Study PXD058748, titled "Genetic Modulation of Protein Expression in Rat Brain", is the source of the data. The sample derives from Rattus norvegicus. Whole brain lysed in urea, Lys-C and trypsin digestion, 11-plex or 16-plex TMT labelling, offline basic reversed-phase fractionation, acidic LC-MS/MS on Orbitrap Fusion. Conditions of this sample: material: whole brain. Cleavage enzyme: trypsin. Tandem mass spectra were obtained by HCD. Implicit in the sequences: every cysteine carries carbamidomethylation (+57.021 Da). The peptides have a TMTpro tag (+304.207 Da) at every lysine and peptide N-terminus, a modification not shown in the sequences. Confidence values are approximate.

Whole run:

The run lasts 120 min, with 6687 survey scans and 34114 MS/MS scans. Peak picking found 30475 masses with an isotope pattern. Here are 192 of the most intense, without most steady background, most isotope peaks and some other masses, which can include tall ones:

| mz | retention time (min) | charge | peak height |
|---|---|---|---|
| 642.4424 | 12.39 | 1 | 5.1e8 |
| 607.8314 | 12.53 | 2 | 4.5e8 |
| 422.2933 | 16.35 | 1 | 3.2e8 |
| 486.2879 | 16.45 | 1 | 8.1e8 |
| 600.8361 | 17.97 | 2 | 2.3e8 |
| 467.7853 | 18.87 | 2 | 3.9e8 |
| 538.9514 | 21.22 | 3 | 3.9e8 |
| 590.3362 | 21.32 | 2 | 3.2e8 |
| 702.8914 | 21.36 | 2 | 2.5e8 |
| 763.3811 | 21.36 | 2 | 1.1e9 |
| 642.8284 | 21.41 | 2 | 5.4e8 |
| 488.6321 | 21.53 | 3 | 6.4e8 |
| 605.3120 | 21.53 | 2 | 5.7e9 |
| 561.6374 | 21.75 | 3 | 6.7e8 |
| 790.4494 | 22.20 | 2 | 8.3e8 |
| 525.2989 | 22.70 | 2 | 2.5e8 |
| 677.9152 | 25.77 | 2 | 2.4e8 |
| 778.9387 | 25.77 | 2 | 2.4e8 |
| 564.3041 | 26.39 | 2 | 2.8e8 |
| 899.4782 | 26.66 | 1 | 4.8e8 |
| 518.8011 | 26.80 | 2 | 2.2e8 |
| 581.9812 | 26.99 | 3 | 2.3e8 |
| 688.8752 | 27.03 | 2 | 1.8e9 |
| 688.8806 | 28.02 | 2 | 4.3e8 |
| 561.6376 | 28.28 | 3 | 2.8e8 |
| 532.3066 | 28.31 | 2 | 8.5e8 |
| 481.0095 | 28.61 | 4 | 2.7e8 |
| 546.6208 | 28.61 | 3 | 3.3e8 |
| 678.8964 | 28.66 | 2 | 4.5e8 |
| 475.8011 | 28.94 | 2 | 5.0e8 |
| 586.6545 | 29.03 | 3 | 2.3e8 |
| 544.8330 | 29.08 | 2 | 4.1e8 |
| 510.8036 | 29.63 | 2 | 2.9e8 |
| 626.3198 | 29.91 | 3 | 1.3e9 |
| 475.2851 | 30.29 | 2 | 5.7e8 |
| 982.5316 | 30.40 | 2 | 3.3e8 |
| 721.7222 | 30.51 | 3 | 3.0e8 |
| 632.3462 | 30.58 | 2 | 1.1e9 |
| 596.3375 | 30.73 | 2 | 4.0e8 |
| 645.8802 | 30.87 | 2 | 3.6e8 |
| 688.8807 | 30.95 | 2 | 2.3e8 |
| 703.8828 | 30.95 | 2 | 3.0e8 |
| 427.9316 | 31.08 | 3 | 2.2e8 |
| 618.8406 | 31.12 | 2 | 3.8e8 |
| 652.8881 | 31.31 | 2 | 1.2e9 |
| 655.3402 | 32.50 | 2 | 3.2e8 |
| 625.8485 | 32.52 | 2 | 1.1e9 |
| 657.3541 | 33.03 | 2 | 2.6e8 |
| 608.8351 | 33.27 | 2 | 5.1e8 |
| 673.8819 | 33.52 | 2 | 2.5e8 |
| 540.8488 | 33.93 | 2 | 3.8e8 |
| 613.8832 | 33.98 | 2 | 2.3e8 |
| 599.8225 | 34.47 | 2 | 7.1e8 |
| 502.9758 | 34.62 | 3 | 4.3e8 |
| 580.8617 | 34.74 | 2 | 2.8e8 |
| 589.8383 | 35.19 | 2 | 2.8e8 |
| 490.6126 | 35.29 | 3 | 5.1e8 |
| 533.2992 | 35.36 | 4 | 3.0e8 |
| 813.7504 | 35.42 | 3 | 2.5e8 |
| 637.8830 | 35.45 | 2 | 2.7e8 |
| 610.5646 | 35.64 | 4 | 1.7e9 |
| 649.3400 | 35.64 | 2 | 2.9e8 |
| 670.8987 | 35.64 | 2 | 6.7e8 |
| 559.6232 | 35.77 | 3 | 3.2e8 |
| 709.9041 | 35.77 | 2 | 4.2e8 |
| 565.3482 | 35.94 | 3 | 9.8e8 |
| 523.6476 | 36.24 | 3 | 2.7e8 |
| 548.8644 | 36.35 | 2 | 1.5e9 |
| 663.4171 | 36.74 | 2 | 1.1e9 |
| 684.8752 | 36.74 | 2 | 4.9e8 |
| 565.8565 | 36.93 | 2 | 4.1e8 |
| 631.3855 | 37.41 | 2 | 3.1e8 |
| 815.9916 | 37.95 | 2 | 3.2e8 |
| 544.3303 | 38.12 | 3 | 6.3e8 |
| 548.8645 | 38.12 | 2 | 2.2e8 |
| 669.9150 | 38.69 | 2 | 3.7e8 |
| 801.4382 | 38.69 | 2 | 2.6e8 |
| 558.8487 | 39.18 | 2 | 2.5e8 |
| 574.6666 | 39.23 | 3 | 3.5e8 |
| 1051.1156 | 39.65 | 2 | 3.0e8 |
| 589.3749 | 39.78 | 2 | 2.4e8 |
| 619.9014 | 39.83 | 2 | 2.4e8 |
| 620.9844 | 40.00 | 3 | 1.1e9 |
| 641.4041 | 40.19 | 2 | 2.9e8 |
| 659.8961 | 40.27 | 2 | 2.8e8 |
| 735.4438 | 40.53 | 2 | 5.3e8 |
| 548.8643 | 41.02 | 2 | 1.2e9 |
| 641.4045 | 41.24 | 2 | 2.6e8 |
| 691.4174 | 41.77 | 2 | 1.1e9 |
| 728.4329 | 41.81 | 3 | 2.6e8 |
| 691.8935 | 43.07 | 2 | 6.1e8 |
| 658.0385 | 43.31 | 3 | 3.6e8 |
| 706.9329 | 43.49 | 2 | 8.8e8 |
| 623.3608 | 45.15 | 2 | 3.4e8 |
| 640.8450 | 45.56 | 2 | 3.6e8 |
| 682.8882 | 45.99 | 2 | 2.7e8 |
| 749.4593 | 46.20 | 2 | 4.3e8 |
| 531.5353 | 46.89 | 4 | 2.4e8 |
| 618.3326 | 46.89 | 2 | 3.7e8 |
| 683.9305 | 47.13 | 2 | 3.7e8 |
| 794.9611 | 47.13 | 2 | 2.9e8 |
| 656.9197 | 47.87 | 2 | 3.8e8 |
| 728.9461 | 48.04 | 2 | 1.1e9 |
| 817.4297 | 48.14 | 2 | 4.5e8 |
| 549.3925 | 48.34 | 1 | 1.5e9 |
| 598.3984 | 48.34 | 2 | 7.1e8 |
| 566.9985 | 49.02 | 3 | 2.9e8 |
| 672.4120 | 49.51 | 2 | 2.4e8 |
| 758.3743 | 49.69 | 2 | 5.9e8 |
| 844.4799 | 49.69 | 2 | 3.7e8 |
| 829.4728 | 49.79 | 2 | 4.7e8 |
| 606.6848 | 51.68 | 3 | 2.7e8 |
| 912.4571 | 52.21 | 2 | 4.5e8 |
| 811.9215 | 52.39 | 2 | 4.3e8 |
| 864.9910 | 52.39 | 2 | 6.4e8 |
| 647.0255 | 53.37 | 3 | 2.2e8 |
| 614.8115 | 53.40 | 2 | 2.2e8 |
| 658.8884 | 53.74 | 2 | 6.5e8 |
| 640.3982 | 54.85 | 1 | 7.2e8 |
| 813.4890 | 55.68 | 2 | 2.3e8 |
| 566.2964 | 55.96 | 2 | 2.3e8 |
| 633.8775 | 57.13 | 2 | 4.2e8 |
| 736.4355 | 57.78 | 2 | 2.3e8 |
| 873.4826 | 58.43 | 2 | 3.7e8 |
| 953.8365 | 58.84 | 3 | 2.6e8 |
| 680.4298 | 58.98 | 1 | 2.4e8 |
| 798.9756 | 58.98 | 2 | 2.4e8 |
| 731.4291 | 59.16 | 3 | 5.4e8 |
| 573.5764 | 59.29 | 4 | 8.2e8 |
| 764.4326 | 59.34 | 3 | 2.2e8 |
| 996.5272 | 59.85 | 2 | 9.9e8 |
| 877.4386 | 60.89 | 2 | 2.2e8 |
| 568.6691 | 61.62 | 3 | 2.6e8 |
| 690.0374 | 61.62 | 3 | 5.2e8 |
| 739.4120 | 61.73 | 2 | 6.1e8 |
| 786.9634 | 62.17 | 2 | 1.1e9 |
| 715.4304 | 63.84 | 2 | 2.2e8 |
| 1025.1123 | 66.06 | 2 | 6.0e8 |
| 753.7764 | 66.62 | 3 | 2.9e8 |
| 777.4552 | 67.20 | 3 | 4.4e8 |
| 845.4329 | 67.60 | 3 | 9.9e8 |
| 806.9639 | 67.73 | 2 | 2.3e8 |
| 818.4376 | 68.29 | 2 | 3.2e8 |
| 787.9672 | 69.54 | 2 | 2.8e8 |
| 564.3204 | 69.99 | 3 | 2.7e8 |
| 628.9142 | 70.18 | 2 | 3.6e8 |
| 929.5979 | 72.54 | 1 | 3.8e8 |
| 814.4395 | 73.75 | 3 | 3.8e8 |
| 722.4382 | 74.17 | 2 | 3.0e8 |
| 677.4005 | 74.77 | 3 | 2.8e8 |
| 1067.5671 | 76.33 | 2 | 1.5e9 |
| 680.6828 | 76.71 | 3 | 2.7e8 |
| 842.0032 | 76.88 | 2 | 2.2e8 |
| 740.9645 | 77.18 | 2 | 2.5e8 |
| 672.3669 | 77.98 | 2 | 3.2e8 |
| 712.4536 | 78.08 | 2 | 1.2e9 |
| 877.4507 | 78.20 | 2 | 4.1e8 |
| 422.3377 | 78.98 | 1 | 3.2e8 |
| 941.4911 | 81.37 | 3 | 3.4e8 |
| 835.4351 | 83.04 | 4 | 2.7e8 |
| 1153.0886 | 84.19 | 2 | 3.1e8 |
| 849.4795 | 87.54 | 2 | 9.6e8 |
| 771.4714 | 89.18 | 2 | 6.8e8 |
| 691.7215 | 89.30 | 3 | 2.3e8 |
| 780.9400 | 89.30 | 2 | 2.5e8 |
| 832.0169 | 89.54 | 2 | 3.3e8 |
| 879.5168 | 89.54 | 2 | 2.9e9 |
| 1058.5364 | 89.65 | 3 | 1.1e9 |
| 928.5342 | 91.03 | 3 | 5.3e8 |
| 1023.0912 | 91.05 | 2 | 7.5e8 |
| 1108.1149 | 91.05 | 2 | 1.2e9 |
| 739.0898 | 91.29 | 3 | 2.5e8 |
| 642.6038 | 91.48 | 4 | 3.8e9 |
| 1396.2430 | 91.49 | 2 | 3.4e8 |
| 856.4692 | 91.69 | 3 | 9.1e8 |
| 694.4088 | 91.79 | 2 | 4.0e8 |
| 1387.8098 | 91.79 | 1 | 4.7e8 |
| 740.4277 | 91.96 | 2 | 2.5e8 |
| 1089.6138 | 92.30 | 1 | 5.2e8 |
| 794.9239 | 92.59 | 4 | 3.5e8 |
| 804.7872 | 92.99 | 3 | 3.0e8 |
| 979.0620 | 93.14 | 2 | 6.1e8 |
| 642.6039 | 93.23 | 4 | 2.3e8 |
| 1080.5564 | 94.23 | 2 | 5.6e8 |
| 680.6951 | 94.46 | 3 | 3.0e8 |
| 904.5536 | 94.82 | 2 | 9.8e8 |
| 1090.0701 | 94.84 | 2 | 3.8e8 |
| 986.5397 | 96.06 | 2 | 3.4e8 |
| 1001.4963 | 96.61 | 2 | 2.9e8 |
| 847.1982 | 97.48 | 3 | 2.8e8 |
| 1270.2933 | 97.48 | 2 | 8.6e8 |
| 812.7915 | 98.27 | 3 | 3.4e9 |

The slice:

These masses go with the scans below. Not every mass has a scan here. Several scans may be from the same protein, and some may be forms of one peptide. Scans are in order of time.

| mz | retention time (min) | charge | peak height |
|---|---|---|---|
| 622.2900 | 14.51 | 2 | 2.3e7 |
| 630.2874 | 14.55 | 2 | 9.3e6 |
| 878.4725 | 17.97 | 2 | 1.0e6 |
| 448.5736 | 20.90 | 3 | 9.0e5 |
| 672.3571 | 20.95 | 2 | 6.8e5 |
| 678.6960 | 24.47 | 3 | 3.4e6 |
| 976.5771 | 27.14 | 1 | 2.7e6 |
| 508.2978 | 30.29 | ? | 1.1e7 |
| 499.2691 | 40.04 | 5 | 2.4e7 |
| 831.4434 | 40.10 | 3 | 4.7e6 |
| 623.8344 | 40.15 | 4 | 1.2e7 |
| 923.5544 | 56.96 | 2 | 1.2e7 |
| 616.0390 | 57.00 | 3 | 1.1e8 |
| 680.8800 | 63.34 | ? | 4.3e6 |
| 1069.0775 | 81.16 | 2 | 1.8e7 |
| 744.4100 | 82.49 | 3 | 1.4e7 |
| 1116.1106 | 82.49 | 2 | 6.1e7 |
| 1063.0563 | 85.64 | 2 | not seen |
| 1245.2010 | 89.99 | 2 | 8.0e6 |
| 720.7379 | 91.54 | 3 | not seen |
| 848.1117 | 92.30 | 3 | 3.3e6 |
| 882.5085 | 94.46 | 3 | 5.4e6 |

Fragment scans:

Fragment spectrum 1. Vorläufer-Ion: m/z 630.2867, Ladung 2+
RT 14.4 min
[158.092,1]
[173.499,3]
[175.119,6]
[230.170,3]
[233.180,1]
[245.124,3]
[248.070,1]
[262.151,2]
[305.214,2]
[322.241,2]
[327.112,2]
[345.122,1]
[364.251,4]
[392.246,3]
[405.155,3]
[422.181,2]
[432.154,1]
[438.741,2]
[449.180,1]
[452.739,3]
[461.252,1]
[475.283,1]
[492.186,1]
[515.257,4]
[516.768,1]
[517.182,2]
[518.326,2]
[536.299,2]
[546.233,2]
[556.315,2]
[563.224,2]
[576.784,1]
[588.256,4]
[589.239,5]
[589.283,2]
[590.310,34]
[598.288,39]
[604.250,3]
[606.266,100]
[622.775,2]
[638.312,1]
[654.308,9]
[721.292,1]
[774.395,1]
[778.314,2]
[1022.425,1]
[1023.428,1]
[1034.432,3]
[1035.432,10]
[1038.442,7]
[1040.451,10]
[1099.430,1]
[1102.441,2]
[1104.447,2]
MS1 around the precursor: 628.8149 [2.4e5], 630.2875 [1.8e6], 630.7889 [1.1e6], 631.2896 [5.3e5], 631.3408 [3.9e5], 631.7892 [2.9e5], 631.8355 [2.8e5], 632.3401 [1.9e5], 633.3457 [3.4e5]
Labelled peaks: 175.119 -> y1 +R, 262.151 -> y2 +S, 422.181 -> y3 +C, 606.266 -> y5 +PS, 721.292 -> y6 +D, 392.246 -> b1 +S, 654.308 -> b3 +M[Oxidation]D, 158.092 -> y1-NH3, 245.124 -> y2-NH3, 405.155 -> y3-NH3, 492.186 -> y4-NH3, 588.256 -> y5-H2O, 589.239 -> y5-NH3, 475.283 -> b2-CH4SO, 590.310 -> b3-CH4SO, 774.395 -> b5-CH4SO, 364.251 -> a1, 598.288 -> precursor-CH4SO^2+, 248.070 -> int(SC), 327.112 -> int(PSC-H2O), 345.122 -> int(PSC), 432.154 -> int(PSCS), 305.214 -> cleaved tag
Candidate sequences:
* SM[Oxidation]DPSCSR, almost certain, 99%

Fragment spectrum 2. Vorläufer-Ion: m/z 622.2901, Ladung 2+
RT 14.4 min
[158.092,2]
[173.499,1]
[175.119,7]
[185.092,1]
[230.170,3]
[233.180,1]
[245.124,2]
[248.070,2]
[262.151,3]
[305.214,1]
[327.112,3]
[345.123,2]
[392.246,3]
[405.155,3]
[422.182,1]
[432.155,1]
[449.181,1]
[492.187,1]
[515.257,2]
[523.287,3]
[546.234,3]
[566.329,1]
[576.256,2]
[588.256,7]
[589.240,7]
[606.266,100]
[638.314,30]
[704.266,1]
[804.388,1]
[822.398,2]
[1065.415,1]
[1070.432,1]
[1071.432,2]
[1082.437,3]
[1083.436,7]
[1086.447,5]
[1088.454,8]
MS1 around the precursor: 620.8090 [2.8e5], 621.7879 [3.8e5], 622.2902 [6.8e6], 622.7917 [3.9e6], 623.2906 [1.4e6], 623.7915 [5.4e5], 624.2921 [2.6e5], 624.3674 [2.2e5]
Relative to scan 1, the neutral mass is about 15.99 Da lighter. Recurring here: that scan's b1, y1, y2, y3 and y5. Shifted by that mass: scan 1's b3 to 638.314.
Labelled peaks: 175.119 -> y1 +R, 262.151 -> y2 +S, 422.182 -> y3 +C, 606.266 -> y5 +PS, 392.246 -> b1 +S, 523.287 -> b2 +M, 638.314 -> b3 +D, 822.398 -> b5 +PS, 158.092 -> y1-NH3, 245.124 -> y2-NH3, 405.155 -> y3-NH3, 492.187 -> y4-NH3, 588.256 -> y5-H2O, 589.240 -> y5-NH3, 704.266 -> y6-NH3, 804.388 -> b5-H2O, 185.092 -> int(PS), 248.070 -> int(SC), 327.112 -> int(PSC-H2O), 345.123 -> int(PSC), 432.155 -> int(PSCS), 305.214 -> cleaved tag
Candidate sequences:
* SMDPSCSR, almost certain, 99%

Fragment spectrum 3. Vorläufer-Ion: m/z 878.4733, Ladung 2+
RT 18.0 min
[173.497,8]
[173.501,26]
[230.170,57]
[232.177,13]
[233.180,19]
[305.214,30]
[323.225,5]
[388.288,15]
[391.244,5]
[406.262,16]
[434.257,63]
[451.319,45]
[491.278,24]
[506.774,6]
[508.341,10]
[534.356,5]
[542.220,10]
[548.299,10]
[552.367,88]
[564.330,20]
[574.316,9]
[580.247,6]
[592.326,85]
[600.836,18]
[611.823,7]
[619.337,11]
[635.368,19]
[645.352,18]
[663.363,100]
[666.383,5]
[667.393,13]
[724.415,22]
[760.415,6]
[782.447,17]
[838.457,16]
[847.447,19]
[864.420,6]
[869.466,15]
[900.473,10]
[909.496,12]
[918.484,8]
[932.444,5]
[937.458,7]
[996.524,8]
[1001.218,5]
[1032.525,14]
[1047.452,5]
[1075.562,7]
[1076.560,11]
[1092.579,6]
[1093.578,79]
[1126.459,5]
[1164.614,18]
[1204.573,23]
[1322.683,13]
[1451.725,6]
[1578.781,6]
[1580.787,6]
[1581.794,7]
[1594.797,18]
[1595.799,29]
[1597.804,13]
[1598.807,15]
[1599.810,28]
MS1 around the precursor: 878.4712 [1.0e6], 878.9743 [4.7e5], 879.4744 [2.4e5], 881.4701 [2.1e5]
Labelled peaks: 451.319 -> y1 +K, 552.367 -> y2 +T, 667.393 -> y3 +D, 724.415 -> y4 +G, 838.457 -> y5 +N, 909.496 -> y6 +A, 996.524 -> y7 +S, 1093.578 -> y8 +P, 1164.614 -> y9 +A, 1322.683 -> y11 +GT, 434.257 -> b1 +E, 491.278 -> b2 +G, 592.326 -> b3 +T, 663.363 -> b4 +A, 760.415 -> b5 +P, 847.447 -> b6 +S, 918.484 -> b7 +A, 1032.525 -> b8 +N, 1204.573 -> b10 +GD, 534.356 -> y2-H2O, 1075.562 -> y8-H2O, 1076.560 -> y8-NH3, 574.316 -> b3-H2O, 645.352 -> b4-H2O, 900.473 -> b7-H2O, 406.262 -> a1, 564.330 -> a3, 635.368 -> a4, 869.466 -> precursor-H2O^2+, 542.220 -> int(PSANGD), 305.214 -> cleaved tag
Candidate sequences:
* EGTAPSANGDTK, almost certain, 99%

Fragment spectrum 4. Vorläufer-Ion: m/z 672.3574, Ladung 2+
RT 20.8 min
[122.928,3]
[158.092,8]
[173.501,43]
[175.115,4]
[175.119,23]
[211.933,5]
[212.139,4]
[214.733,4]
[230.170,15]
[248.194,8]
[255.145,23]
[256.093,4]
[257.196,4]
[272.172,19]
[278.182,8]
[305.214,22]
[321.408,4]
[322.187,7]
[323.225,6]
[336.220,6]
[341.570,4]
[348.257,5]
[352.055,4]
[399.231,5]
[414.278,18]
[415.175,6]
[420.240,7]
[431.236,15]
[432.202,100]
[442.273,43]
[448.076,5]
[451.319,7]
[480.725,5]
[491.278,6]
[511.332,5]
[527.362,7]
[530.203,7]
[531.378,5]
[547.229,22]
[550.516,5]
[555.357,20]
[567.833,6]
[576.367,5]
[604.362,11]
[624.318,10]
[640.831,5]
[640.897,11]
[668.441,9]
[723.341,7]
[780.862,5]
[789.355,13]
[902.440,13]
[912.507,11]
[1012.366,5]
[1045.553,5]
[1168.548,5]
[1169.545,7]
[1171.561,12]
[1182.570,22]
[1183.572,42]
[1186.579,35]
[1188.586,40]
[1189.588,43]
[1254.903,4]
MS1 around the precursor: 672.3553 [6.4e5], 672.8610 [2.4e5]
Labelled peaks: 175.119 -> y1 +R, 272.172 -> y2 +P, 432.202 -> y3 +C, 547.229 -> y4 +D, 789.355 -> y6 +IE, 902.440 -> y7 +I, 442.273 -> b1 +H, 555.357 -> b2 +I, 668.441 -> b3 +I, 912.507 -> b5 +ED, 158.092 -> y1-NH3, 255.145 -> y2-NH3, 415.175 -> y3-NH3, 530.203 -> y4-NH3, 414.278 -> a1, 527.362 -> a2, 305.214 -> cleaved tag
Candidate sequences:
* HIIEDCPR, almost certain, 99%

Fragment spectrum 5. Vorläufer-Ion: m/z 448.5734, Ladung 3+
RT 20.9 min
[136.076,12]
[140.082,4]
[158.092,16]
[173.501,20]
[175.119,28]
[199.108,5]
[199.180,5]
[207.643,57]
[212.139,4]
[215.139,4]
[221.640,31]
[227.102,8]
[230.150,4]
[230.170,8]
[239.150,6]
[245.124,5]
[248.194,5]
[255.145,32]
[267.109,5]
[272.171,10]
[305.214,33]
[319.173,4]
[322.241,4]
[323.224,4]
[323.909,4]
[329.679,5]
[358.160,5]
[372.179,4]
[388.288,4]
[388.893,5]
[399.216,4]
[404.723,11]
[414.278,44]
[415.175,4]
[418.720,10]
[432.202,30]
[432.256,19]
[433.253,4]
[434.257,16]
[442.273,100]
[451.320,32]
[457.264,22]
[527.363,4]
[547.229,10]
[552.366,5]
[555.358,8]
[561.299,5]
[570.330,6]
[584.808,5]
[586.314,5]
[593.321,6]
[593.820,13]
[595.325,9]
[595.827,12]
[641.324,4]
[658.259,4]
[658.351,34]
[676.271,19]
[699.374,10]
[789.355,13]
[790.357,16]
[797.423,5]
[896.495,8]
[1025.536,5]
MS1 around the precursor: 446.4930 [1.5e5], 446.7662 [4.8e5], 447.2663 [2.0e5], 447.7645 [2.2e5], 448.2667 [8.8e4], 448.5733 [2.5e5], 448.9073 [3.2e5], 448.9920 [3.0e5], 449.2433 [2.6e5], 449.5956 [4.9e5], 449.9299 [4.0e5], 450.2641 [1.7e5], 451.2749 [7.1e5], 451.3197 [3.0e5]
Same neutral mass as scan 4, at another charge and at about the same time. Shared peaks include that scan's b1, b2, y1, y2, y3, y4 and y6.
Labelled peaks: 175.119 -> y1 +R, 272.171 -> y2 +P, 432.202 -> y3 +C, 547.229 -> y4 +D, 676.271 -> y5 +E, 789.355 -> y6 +I, 442.273 -> b1 +H, 221.640 -> b1^2+, 555.358 -> b2 +I, 158.092 -> y1-NH3, 255.145 -> y2-NH3, 415.175 -> y3-NH3, 658.259 -> y5-H2O, 414.278 -> a1, 527.363 -> a2, 358.160 -> int(IED), 305.214 -> cleaved tag
Candidate sequences:
* HIIEDCPR, almost certain, 99%

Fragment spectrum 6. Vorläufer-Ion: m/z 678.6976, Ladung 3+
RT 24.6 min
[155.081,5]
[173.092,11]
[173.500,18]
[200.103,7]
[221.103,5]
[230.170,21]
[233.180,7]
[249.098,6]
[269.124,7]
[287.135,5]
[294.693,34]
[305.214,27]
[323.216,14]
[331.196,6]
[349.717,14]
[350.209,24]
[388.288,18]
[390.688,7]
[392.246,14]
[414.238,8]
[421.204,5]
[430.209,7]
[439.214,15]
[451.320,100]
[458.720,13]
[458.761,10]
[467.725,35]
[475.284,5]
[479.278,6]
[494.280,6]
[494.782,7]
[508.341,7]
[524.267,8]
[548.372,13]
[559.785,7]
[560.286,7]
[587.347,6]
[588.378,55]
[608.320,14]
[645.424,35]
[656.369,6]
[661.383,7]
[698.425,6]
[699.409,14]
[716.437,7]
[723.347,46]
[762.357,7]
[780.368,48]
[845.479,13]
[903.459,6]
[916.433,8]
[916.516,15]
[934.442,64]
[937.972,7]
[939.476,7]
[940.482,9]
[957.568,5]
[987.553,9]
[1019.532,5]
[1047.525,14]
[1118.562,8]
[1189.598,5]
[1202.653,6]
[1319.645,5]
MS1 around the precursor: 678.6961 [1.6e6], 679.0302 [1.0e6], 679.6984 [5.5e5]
Labelled peaks: 451.320 -> y1 +K, 588.378 -> y2 +H, 294.693 -> y2^2+, 716.437 -> y3 +Q, 845.479 -> y4 +E, 916.516 -> y5 +A, 458.761 -> y5^2+, 987.553 -> y6 +A, 494.280 -> y6^2+, 656.369 -> y10^2+, 392.246 -> b1 +S, 479.278 -> b2 +S, 608.320 -> b3 +E, 723.347 -> b4 +D, 780.368 -> b5 +G, 934.442 -> b7 +PG, 1047.525 -> b8 +L, 1118.562 -> b9 +A, 1189.598 -> b10 +A, 698.425 -> y3-H2O, 699.409 -> y3-NH3, 350.209 -> y3-NH3^2+, 414.238 -> y4-H2O^2+, 762.357 -> b5-H2O, 916.433 -> b7-H2O, 1019.532 -> a8, 155.081 -> int(GP), 305.214 -> cleaved tag, 494.782 -> y6^2+ isotope
Candidate sequences:
* SSEDGPGLAAEQHK, almost certain, 99%

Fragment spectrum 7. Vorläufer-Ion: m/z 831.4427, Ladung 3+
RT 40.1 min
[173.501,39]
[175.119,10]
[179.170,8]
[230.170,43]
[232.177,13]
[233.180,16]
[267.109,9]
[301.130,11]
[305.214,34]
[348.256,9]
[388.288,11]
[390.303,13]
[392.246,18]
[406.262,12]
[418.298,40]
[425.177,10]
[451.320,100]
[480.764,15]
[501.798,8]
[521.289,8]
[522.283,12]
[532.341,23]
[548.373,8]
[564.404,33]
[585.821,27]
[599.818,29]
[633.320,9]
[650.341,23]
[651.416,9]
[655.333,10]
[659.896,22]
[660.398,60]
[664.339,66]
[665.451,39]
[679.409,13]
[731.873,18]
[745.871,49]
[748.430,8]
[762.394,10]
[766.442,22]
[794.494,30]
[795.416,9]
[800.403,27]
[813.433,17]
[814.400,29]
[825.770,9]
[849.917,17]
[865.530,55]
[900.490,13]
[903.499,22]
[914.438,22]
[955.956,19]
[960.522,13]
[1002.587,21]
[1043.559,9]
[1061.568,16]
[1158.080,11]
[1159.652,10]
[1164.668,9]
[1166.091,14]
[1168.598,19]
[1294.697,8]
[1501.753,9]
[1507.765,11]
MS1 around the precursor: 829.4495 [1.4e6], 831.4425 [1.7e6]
Labelled peaks: 451.320 -> y1 +K, 564.404 -> y2 +I, 665.451 -> y3 +T, 794.494 -> y4 +E, 865.530 -> y5 +A, 1002.587 -> y6 +H, 501.798 -> y6^2+, 1294.697 -> y8 +EY, 795.416 -> y11^2+ +GTH, 418.298 -> b1 +L, 532.341 -> b2 +N, 679.409 -> b3 +F, 766.442 -> b4 +S, 903.499 -> b5 +H, 960.522 -> b6 +G, 480.764 -> b6^2+, 1061.568 -> b7 +T, 599.818 -> b8^2+ +H, 664.339 -> b9^2+ +E, 745.871 -> b10^2+ +Y, 814.400 -> b11^2+ +H, 849.917 -> b12^2+ +A, 914.438 -> b13^2+ +E, 748.430 -> b4-H2O, 1043.559 -> b7-H2O, 522.283 -> b7-H2O^2+, 655.333 -> b9-H2O^2+, 955.956 -> b14-H2O^2+, 390.303 -> a1, 651.416 -> a3, 825.770 -> precursor-NH3^3+, 267.109 -> int(HE), 301.130 -> int(YH), 425.177 -> int(GTHE), 305.214 -> cleaved tag
Candidate sequences:
* LNFSHGTHEYHAETIK, almost certain, 99%

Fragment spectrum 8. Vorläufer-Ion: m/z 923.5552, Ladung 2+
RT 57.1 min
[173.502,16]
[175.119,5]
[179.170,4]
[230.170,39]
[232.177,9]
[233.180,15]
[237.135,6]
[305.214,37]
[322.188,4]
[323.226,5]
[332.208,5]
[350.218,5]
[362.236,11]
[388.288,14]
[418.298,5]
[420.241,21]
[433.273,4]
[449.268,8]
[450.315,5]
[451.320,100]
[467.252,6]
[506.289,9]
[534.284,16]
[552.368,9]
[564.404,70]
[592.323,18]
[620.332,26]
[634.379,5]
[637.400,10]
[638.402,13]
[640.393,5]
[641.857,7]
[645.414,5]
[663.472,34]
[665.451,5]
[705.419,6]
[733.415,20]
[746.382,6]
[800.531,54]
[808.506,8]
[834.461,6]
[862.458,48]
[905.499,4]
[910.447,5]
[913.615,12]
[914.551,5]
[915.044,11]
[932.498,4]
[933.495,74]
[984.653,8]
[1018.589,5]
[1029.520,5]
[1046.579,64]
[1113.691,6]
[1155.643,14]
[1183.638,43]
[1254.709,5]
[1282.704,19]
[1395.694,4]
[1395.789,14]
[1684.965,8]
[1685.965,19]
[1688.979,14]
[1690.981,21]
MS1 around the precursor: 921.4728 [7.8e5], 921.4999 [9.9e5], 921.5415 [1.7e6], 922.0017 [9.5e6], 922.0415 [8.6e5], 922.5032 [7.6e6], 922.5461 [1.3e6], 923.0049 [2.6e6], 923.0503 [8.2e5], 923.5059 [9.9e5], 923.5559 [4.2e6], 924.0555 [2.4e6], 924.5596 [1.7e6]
Labelled peaks: 451.320 -> y1 +K, 564.404 -> y2 +I, 663.472 -> y3 +V, 800.531 -> y4 +H, 913.615 -> y5 +I, 984.653 -> y6 +A, 1113.691 -> y7 +E, 362.236 -> b1 +G, 449.268 -> b2 +S, 506.289 -> b3 +G, 620.332 -> b4 +N, 733.415 -> b5 +L, 862.458 -> b6 +E, 933.495 -> b7 +A, 1046.579 -> b8 +I, 1183.638 -> b9 +H, 592.323 -> b9^2+, 1282.704 -> b10 +V, 641.857 -> b10^2+, 1395.789 -> b11 +I, 705.419 -> a5, 834.461 -> a6, 905.499 -> a7, 1018.589 -> a8, 1155.643 -> a9, 1254.709 -> a10, 914.551 -> precursor-H2O^2+, 915.044 -> precursor-NH3^2+, 237.135 -> int(HV), 322.188 -> int(AIH), 350.218 -> int(IHV), 305.214 -> cleaved tag
Candidate sequences:
* GSGNLEAIHVIK, almost certain, 99%

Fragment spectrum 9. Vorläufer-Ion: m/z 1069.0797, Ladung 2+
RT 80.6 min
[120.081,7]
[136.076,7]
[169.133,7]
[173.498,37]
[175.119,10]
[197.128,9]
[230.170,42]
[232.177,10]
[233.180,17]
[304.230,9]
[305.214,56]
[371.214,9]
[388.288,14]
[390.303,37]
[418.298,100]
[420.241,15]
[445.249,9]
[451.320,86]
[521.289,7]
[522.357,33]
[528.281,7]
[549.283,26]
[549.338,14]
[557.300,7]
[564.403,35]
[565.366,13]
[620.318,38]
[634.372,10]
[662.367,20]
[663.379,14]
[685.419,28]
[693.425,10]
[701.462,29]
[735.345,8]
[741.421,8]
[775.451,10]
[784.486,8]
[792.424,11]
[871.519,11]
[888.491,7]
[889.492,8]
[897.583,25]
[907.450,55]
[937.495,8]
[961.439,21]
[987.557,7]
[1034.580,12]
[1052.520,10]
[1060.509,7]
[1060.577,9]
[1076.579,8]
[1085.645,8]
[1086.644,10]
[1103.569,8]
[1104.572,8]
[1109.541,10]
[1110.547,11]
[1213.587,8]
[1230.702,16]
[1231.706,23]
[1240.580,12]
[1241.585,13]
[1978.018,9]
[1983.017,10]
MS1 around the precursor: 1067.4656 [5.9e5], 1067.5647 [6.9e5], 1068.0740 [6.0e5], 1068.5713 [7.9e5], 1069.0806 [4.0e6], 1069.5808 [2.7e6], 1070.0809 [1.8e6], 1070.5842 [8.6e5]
Labelled peaks: 451.320 -> y1 +K, 522.357 -> y2 +A, 685.419 -> y3 +Y, 784.486 -> y4 +V, 871.519 -> y5 +S, 1034.580 -> y6 +Y, 1230.702 -> y8 +PV, 418.298 -> b1 +L, 549.338 -> b2 +M, 663.379 -> b3 +N, 792.424 -> b4 +E, 907.450 -> b5 +D, 1103.569 -> b7 +PV, 390.303 -> a1, 136.076 -> imm Y, 305.214 -> cleaved tag, 1104.572 -> b7 isotope, 1231.706 -> y8 isotope
Candidate sequences:
* LMNEDPVYSVYAK, almost certain, 99%

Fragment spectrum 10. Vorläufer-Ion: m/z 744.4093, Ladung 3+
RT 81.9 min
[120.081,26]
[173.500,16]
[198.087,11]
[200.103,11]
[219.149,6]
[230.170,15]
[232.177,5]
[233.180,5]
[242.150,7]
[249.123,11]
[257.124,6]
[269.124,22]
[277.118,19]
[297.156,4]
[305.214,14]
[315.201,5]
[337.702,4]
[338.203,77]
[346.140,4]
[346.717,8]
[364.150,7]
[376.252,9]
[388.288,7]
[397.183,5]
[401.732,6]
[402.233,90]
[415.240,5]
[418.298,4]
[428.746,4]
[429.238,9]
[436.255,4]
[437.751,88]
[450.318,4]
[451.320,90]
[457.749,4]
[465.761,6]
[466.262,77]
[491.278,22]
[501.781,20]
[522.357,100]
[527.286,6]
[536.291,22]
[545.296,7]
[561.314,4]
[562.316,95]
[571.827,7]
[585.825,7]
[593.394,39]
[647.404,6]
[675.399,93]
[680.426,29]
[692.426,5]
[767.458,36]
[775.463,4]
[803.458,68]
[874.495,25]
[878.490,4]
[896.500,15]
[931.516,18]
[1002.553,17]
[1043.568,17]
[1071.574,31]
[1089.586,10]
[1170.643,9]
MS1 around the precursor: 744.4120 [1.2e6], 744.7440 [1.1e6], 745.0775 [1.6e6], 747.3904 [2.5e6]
Labelled peaks: 451.320 -> y1 +K, 522.357 -> y2 +A, 593.394 -> y3 +A, 680.426 -> y4 +S, 767.458 -> y5 +S, 896.500 -> y6 +E, 1043.568 -> y7 +F, 571.827 -> y8^2+ +V, 376.252 -> b1 +A, 491.278 -> b2 +D, 562.316 -> b3 +A, 675.399 -> b4 +L, 803.458 -> b5 +Q, 874.495 -> b6 +A, 931.516 -> b7 +G, 1002.553 -> b8 +A, 1089.586 -> b9 +S, 878.490 -> y6-H2O, 1071.574 -> b9-H2O, 1170.643 -> b10-H2O, 647.404 -> a4, 775.463 -> a5, 200.103 -> int(QA), 242.150 -> int(LQ), 249.123 -> int(FE-CO), 257.124 -> int(QAG), 277.118 -> int(FE), 346.140 -> int(FES-H2O), 364.150 -> int(FES), 120.081 -> imm F, 305.214 -> cleaved tag
Candidate sequences:
* ADALQAGASVFESSAAK, almost certain, 99%

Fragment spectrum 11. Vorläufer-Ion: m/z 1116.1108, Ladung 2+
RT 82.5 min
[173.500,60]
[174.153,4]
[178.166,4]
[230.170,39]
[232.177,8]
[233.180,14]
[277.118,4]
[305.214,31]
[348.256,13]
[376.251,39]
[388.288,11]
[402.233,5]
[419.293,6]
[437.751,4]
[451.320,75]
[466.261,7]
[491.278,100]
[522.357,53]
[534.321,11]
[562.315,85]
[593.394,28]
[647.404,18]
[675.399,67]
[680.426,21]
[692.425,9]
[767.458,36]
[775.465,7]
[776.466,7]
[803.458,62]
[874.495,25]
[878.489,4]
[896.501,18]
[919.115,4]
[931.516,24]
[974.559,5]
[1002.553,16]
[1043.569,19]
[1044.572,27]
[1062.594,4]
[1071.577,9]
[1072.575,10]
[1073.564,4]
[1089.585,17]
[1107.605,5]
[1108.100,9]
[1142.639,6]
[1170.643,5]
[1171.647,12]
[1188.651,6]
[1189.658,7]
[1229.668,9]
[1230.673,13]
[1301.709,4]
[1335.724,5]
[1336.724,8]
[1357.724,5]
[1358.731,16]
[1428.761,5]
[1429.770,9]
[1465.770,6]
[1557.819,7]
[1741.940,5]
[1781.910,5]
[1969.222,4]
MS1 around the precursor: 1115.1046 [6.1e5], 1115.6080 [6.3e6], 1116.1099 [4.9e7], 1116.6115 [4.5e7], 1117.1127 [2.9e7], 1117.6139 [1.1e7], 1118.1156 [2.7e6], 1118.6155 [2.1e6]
Same neutral mass as scan 10, in a different charge state. Shared peaks include that scan's b9, y1, y2, y3, y4, y5, y6 and y7.
Labelled peaks: 451.320 -> y1 +K, 522.357 -> y2 +A, 593.394 -> y3 +A, 680.426 -> y4 +S, 767.458 -> y5 +S, 896.501 -> y6 +E, 1043.569 -> y7 +F, 1142.639 -> y8 +V, 1229.668 -> y9 +S, 1357.724 -> y11 +GA, 1428.761 -> y12 +A, 376.251 -> b1 +A, 491.278 -> b2 +D, 562.315 -> b3 +A, 675.399 -> b4 +L, 803.458 -> b5 +Q, 874.495 -> b6 +A, 931.516 -> b7 +G, 1002.553 -> b8 +A, 1089.585 -> b9 +S, 1188.651 -> b10 +V, 1335.724 -> b11 +F, 878.489 -> y6-H2O, 1071.577 -> b9-H2O, 1170.643 -> b10-H2O, 348.256 -> a1, 534.321 -> a3, 647.404 -> a4, 775.465 -> a5, 974.559 -> a8, 1107.605 -> precursor-NH3^2+, 277.118 -> int(FE), 305.214 -> cleaved tag, 1072.575 -> b9-H2O isotope, 1108.100 -> precursor-NH3^2+ isotope, 1189.658 -> b10 isotope, 1230.673 -> y9 isotope, 1336.724 -> b11 isotope, 1429.770 -> y12 isotope
Candidate sequences:
* ADALQAGASVFESSAAK, almost certain, 99%

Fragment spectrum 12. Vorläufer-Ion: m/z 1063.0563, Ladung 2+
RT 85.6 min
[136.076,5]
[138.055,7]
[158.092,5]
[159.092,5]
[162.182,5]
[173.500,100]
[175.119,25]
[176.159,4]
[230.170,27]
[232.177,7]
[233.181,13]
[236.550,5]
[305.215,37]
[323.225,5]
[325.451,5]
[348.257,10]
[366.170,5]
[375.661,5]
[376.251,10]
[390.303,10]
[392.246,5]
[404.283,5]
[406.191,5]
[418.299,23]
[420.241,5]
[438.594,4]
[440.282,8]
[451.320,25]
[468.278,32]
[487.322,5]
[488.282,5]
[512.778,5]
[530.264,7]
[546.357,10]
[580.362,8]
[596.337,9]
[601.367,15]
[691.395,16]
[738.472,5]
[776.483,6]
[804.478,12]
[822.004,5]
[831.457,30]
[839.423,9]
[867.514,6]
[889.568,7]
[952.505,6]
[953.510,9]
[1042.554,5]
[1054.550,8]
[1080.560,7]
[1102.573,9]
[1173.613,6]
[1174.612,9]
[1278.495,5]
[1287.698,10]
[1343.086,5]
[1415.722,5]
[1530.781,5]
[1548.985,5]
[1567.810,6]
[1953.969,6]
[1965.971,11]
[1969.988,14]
Labelled peaks: 175.119 -> y1 +R, 488.282 -> y4 +LAE, 601.367 -> y5 +L, 831.457 -> y7 +TE, 1102.573 -> y10 +GVD, 1173.613 -> y11 +A, 468.278 -> b1 +Y, 596.337 -> b2 +Q, 839.423 -> b4 +NE, 952.505 -> b5 +L, 1080.560 -> b7 +AG, 158.092 -> y1-NH3, 440.282 -> a1, 1054.550 -> precursor-NH3^2+, 136.076 -> imm Y, 305.215 -> cleaved tag
Candidate sequences:
* YQNELAGVDTELLAER, almost certain, 99%

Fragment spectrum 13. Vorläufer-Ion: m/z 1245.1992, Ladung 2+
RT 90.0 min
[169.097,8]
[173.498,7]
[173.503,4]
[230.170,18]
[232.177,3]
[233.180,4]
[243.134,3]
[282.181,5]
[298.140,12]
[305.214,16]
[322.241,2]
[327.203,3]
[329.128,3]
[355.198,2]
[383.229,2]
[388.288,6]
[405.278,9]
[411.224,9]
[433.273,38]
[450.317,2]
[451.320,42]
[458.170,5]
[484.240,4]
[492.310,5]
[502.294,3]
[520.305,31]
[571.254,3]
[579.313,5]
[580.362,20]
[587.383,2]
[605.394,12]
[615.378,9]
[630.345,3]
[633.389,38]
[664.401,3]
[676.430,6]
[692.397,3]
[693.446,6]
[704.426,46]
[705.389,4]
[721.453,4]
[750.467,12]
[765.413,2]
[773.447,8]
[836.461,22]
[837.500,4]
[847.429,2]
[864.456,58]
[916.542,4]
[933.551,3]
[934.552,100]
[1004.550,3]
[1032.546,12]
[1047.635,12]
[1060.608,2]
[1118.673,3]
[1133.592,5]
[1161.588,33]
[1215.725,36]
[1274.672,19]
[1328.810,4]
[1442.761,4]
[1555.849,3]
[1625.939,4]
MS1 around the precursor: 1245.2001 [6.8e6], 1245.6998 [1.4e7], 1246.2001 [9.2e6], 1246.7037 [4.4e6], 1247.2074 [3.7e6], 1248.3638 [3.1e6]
Labelled peaks: 451.320 -> y1 +K, 580.362 -> y2 +E, 693.446 -> y3 +L, 750.467 -> y4 +G, 837.500 -> y5 +S, 934.552 -> y6 +P, 1047.635 -> y7 +L, 1118.673 -> y8 +A, 1215.725 -> y9 +P, 1328.810 -> y10 +L, 1625.939 -> y13 +PAE, 433.273 -> b1 +Q, 520.305 -> b2 +S, 633.389 -> b3 +L, 704.426 -> b4 +A, 864.456 -> b5 +C, 1032.546 -> b7 +PA, 1161.588 -> b8 +E, 1274.672 -> b9 +L, 1442.761 -> b11 +PA, 1555.849 -> b12 +L, 916.542 -> y6-H2O, 502.294 -> b2-H2O, 615.378 -> b3-H2O, 847.429 -> b5-NH3, 405.278 -> a1, 492.310 -> a2, 605.394 -> a3, 676.430 -> a4, 836.461 -> a5, 1004.550 -> a7, 1133.592 -> a8, 169.097 -> int(PA), 243.134 -> int(EL), 282.181 -> int(LPA), 298.140 -> int(PAE), 329.128 -> int(ACP), 355.198 -> int(LPSG), 411.224 -> int(PAEL), 458.170 -> int(CPAE), 484.240 -> int(PSGLE), 579.313 -> int(PAELPA), 305.214 -> cleaved tag
Candidate sequences:
* QSLACPAELPALPSGLEK, almost certain, 99%

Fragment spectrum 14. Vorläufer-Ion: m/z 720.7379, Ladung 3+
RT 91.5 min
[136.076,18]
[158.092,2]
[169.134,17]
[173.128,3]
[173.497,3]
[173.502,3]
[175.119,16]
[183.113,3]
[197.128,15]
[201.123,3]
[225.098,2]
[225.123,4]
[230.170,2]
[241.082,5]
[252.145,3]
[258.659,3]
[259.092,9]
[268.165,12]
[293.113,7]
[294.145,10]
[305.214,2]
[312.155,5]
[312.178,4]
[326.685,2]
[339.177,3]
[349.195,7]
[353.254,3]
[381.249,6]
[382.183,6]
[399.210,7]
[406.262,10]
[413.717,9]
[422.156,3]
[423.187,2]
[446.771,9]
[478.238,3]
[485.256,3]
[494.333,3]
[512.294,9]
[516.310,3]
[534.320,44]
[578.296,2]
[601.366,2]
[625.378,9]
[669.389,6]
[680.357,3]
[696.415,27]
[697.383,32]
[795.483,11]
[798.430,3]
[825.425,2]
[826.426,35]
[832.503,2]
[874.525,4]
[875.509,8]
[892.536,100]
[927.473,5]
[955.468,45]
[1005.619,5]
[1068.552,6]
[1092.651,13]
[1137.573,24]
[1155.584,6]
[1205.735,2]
Labelled peaks: 175.119 -> y1 +R, 312.178 -> y2 +H, 399.210 -> y3 +S, 512.294 -> y4 +L, 625.378 -> y5 +L, 696.415 -> y6 +A, 795.483 -> y7 +V, 892.536 -> y8 +P, 446.771 -> y8^2+, 1005.619 -> y9 +I, 1092.651 -> y10 +S, 1205.735 -> y11 +I, 406.262 -> b1 +T, 534.320 -> b2 +Q, 697.383 -> b3 +Y, 826.426 -> b4 +E, 955.468 -> b5 +E, 1068.552 -> b6 +I, 1155.584 -> b7 +S, 158.092 -> y1-NH3, 382.183 -> y3-NH3, 874.525 -> y8-H2O, 875.509 -> y8-NH3, 516.310 -> b2-H2O, 680.357 -> b3-NH3, 1137.573 -> b7-H2O, 669.389 -> a3, 798.430 -> a4, 927.473 -> a5, 169.134 -> int(PV-CO), 173.128 -> int(IS-CO), 183.113 -> int(IS-H2O), 197.128 -> int(PV), 201.123 -> int(IS), 225.098 -> int(SH), 241.082 -> int(EE-H2O), 259.092 -> int(EE), 268.165 -> int(PVA), 293.113 -> int(YE), 381.249 -> int(IPVA), 422.156 -> int(YEE), 494.333 -> int(PVALL), 136.076 -> imm Y, 305.214 -> cleaved tag
Candidate sequences:
* TQYEEISIPVALLSHR, almost certain, 99%

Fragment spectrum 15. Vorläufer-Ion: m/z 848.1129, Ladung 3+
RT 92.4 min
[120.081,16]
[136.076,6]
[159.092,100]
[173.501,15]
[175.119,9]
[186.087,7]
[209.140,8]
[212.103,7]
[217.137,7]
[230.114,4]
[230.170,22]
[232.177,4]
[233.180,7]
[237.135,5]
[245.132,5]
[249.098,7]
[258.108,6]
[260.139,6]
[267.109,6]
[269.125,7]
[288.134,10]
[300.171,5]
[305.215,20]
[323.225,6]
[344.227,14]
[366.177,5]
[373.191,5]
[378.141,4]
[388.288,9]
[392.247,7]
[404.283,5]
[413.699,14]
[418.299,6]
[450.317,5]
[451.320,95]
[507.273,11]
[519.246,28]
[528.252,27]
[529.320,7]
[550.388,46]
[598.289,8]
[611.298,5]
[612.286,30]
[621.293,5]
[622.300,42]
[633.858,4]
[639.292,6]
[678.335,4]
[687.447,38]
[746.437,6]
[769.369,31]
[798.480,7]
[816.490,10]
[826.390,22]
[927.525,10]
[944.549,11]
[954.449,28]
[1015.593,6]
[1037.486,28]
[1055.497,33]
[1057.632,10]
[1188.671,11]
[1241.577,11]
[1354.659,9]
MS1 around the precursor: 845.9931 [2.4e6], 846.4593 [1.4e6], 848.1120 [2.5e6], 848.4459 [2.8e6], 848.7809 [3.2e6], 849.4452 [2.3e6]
Labelled peaks: 451.320 -> y1 +K, 550.388 -> y2 +V, 687.447 -> y3 +H, 344.227 -> y3^2+, 816.490 -> y4 +E, 944.549 -> y5 +Q, 1057.632 -> y6 +I, 529.320 -> y6^2+, 1188.671 -> y7 +M, 392.247 -> b1 +S, 507.273 -> b2 +D, 622.300 -> b3 +D, 769.369 -> b4 +F, 826.390 -> b5 +G, 954.449 -> b6 +Q, 1055.497 -> b7 +T, 1241.577 -> b8 +W, 1354.659 -> b9 +I, 798.480 -> y4-H2O, 927.525 -> y5-NH3, 1037.486 -> b7-H2O, 186.087 -> int(GQ), 209.140 -> int(HV-CO), 212.103 -> int(QT-H2O), 217.137 -> int(IM-CO), 230.114 -> int(QT), 237.135 -> int(HV), 245.132 -> int(IM), 249.098 -> int(EH-H2O), 258.108 -> int(QE), 260.139 -> int(TW-CO), 267.109 -> int(EH), 288.134 -> int(TW), 300.171 -> int(WI), 366.177 -> int(EHV), 373.191 -> int(MIQ), 120.081 -> imm F, 159.092 -> imm W, 305.215 -> cleaved tag
Candidate sequences:
* SDDFGQTWIMIQEHVK, almost certain, 99%

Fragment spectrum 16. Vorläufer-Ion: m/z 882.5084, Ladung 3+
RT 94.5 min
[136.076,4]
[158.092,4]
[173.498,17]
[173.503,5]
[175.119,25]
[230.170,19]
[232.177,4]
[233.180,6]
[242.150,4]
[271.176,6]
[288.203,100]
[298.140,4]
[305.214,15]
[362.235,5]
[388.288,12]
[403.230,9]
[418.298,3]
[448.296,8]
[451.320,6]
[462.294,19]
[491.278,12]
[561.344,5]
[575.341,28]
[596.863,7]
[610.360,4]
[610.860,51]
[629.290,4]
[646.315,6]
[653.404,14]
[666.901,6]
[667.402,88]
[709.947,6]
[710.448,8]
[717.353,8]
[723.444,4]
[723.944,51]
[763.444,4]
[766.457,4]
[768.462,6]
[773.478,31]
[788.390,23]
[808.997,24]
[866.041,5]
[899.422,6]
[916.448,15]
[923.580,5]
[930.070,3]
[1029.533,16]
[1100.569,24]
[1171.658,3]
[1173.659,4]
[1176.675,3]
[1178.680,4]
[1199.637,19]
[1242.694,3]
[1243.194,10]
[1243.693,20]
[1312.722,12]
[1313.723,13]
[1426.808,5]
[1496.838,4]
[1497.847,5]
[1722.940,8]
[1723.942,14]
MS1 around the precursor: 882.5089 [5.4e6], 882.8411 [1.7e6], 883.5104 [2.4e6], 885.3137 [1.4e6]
Labelled peaks: 175.119 -> y1 +R, 288.203 -> y2 +L, 403.230 -> y3 +D, 646.315 -> y5 +NE, 717.353 -> y6 +A, 788.390 -> y7 +A, 916.448 -> y8 +Q, 1029.533 -> y9 +L, 1100.569 -> y10 +A, 1199.637 -> y11 +V, 1312.722 -> y12 +I, 1496.838 -> y14 +AL, 1722.940 -> y16 +PE, 362.235 -> b1 +G, 491.278 -> b2 +E, 923.580 -> b3 +K, 462.294 -> b3^2+, 575.341 -> b5^2+ +PE, 610.860 -> b6^2+ +A, 667.402 -> b7^2+ +L, 723.944 -> b8^2+ +I, 773.478 -> b9^2+ +V, 808.997 -> b10^2+ +A, 158.092 -> y1-NH3, 271.176 -> y2-NH3, 629.290 -> y5-NH3, 899.422 -> y8-NH3, 242.150 -> int(LQ), 298.140 -> int(PEA), 305.214 -> cleaved tag, 1313.723 -> y12 isotope, 1497.847 -> y14 isotope, 1723.942 -> y16 isotope
Candidate sequences:
* GEKPEALIVALQAANEDLR, almost certain, 99%

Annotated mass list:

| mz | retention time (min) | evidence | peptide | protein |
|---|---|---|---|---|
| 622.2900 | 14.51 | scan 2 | SMDPSCSR | Myadm |
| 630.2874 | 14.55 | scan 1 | SM[Oxidation]DPSCSR | Myadm |
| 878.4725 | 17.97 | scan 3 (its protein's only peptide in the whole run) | EGTAPSANGDTK | Hmgn3 (rests on one peptide) |
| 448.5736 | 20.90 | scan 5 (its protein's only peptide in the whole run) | HIIEDCPR | Traf6 (rests on one peptide) |
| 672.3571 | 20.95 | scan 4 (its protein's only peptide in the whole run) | HIIEDCPR | Traf6 (rests on one peptide) |
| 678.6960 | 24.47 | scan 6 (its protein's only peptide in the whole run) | SSEDGPGLAAEQHK | Mettl2 (rests on one peptide) |
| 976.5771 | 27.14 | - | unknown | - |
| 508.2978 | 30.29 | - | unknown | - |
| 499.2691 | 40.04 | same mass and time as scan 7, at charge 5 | LNFSHGTHEYHAETIK | Pkm |
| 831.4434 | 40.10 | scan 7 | LNFSHGTHEYHAETIK | Pkm |
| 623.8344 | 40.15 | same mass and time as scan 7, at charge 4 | LNFSHGTHEYHAETIK | Pkm |
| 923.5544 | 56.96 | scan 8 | GSGNLEAIHVIK | Cct2 |
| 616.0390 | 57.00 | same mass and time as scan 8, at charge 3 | GSGNLEAIHVIK | Cct2 |
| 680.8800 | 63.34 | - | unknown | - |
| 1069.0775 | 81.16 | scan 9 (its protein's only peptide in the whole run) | LMNEDPVYSVYAK | Stam (rests on one peptide) |
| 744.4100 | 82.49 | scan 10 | ADALQAGASVFESSAAK | Vamp1 |
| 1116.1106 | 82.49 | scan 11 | ADALQAGASVFESSAAK | Vamp1 |
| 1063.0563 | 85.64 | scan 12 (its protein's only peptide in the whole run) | YQNELAGVDTELLAER | Smg5 (rests on one peptide) |
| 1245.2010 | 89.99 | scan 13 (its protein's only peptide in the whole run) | QSLACPAELPALPSGLEK | Shroom2 (rests on one peptide) |
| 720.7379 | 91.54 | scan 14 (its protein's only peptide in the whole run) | TQYEEISIPVALLSHR | Sppl2b (rests on one peptide) |
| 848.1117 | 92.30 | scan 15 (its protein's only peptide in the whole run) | SDDFGQTWIMIQEHVK | Sorl1 (rests on one peptide) |
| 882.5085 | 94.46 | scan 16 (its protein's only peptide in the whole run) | GEKPEALIVALQAANEDLR | Jakmip2 (rests on one peptide) |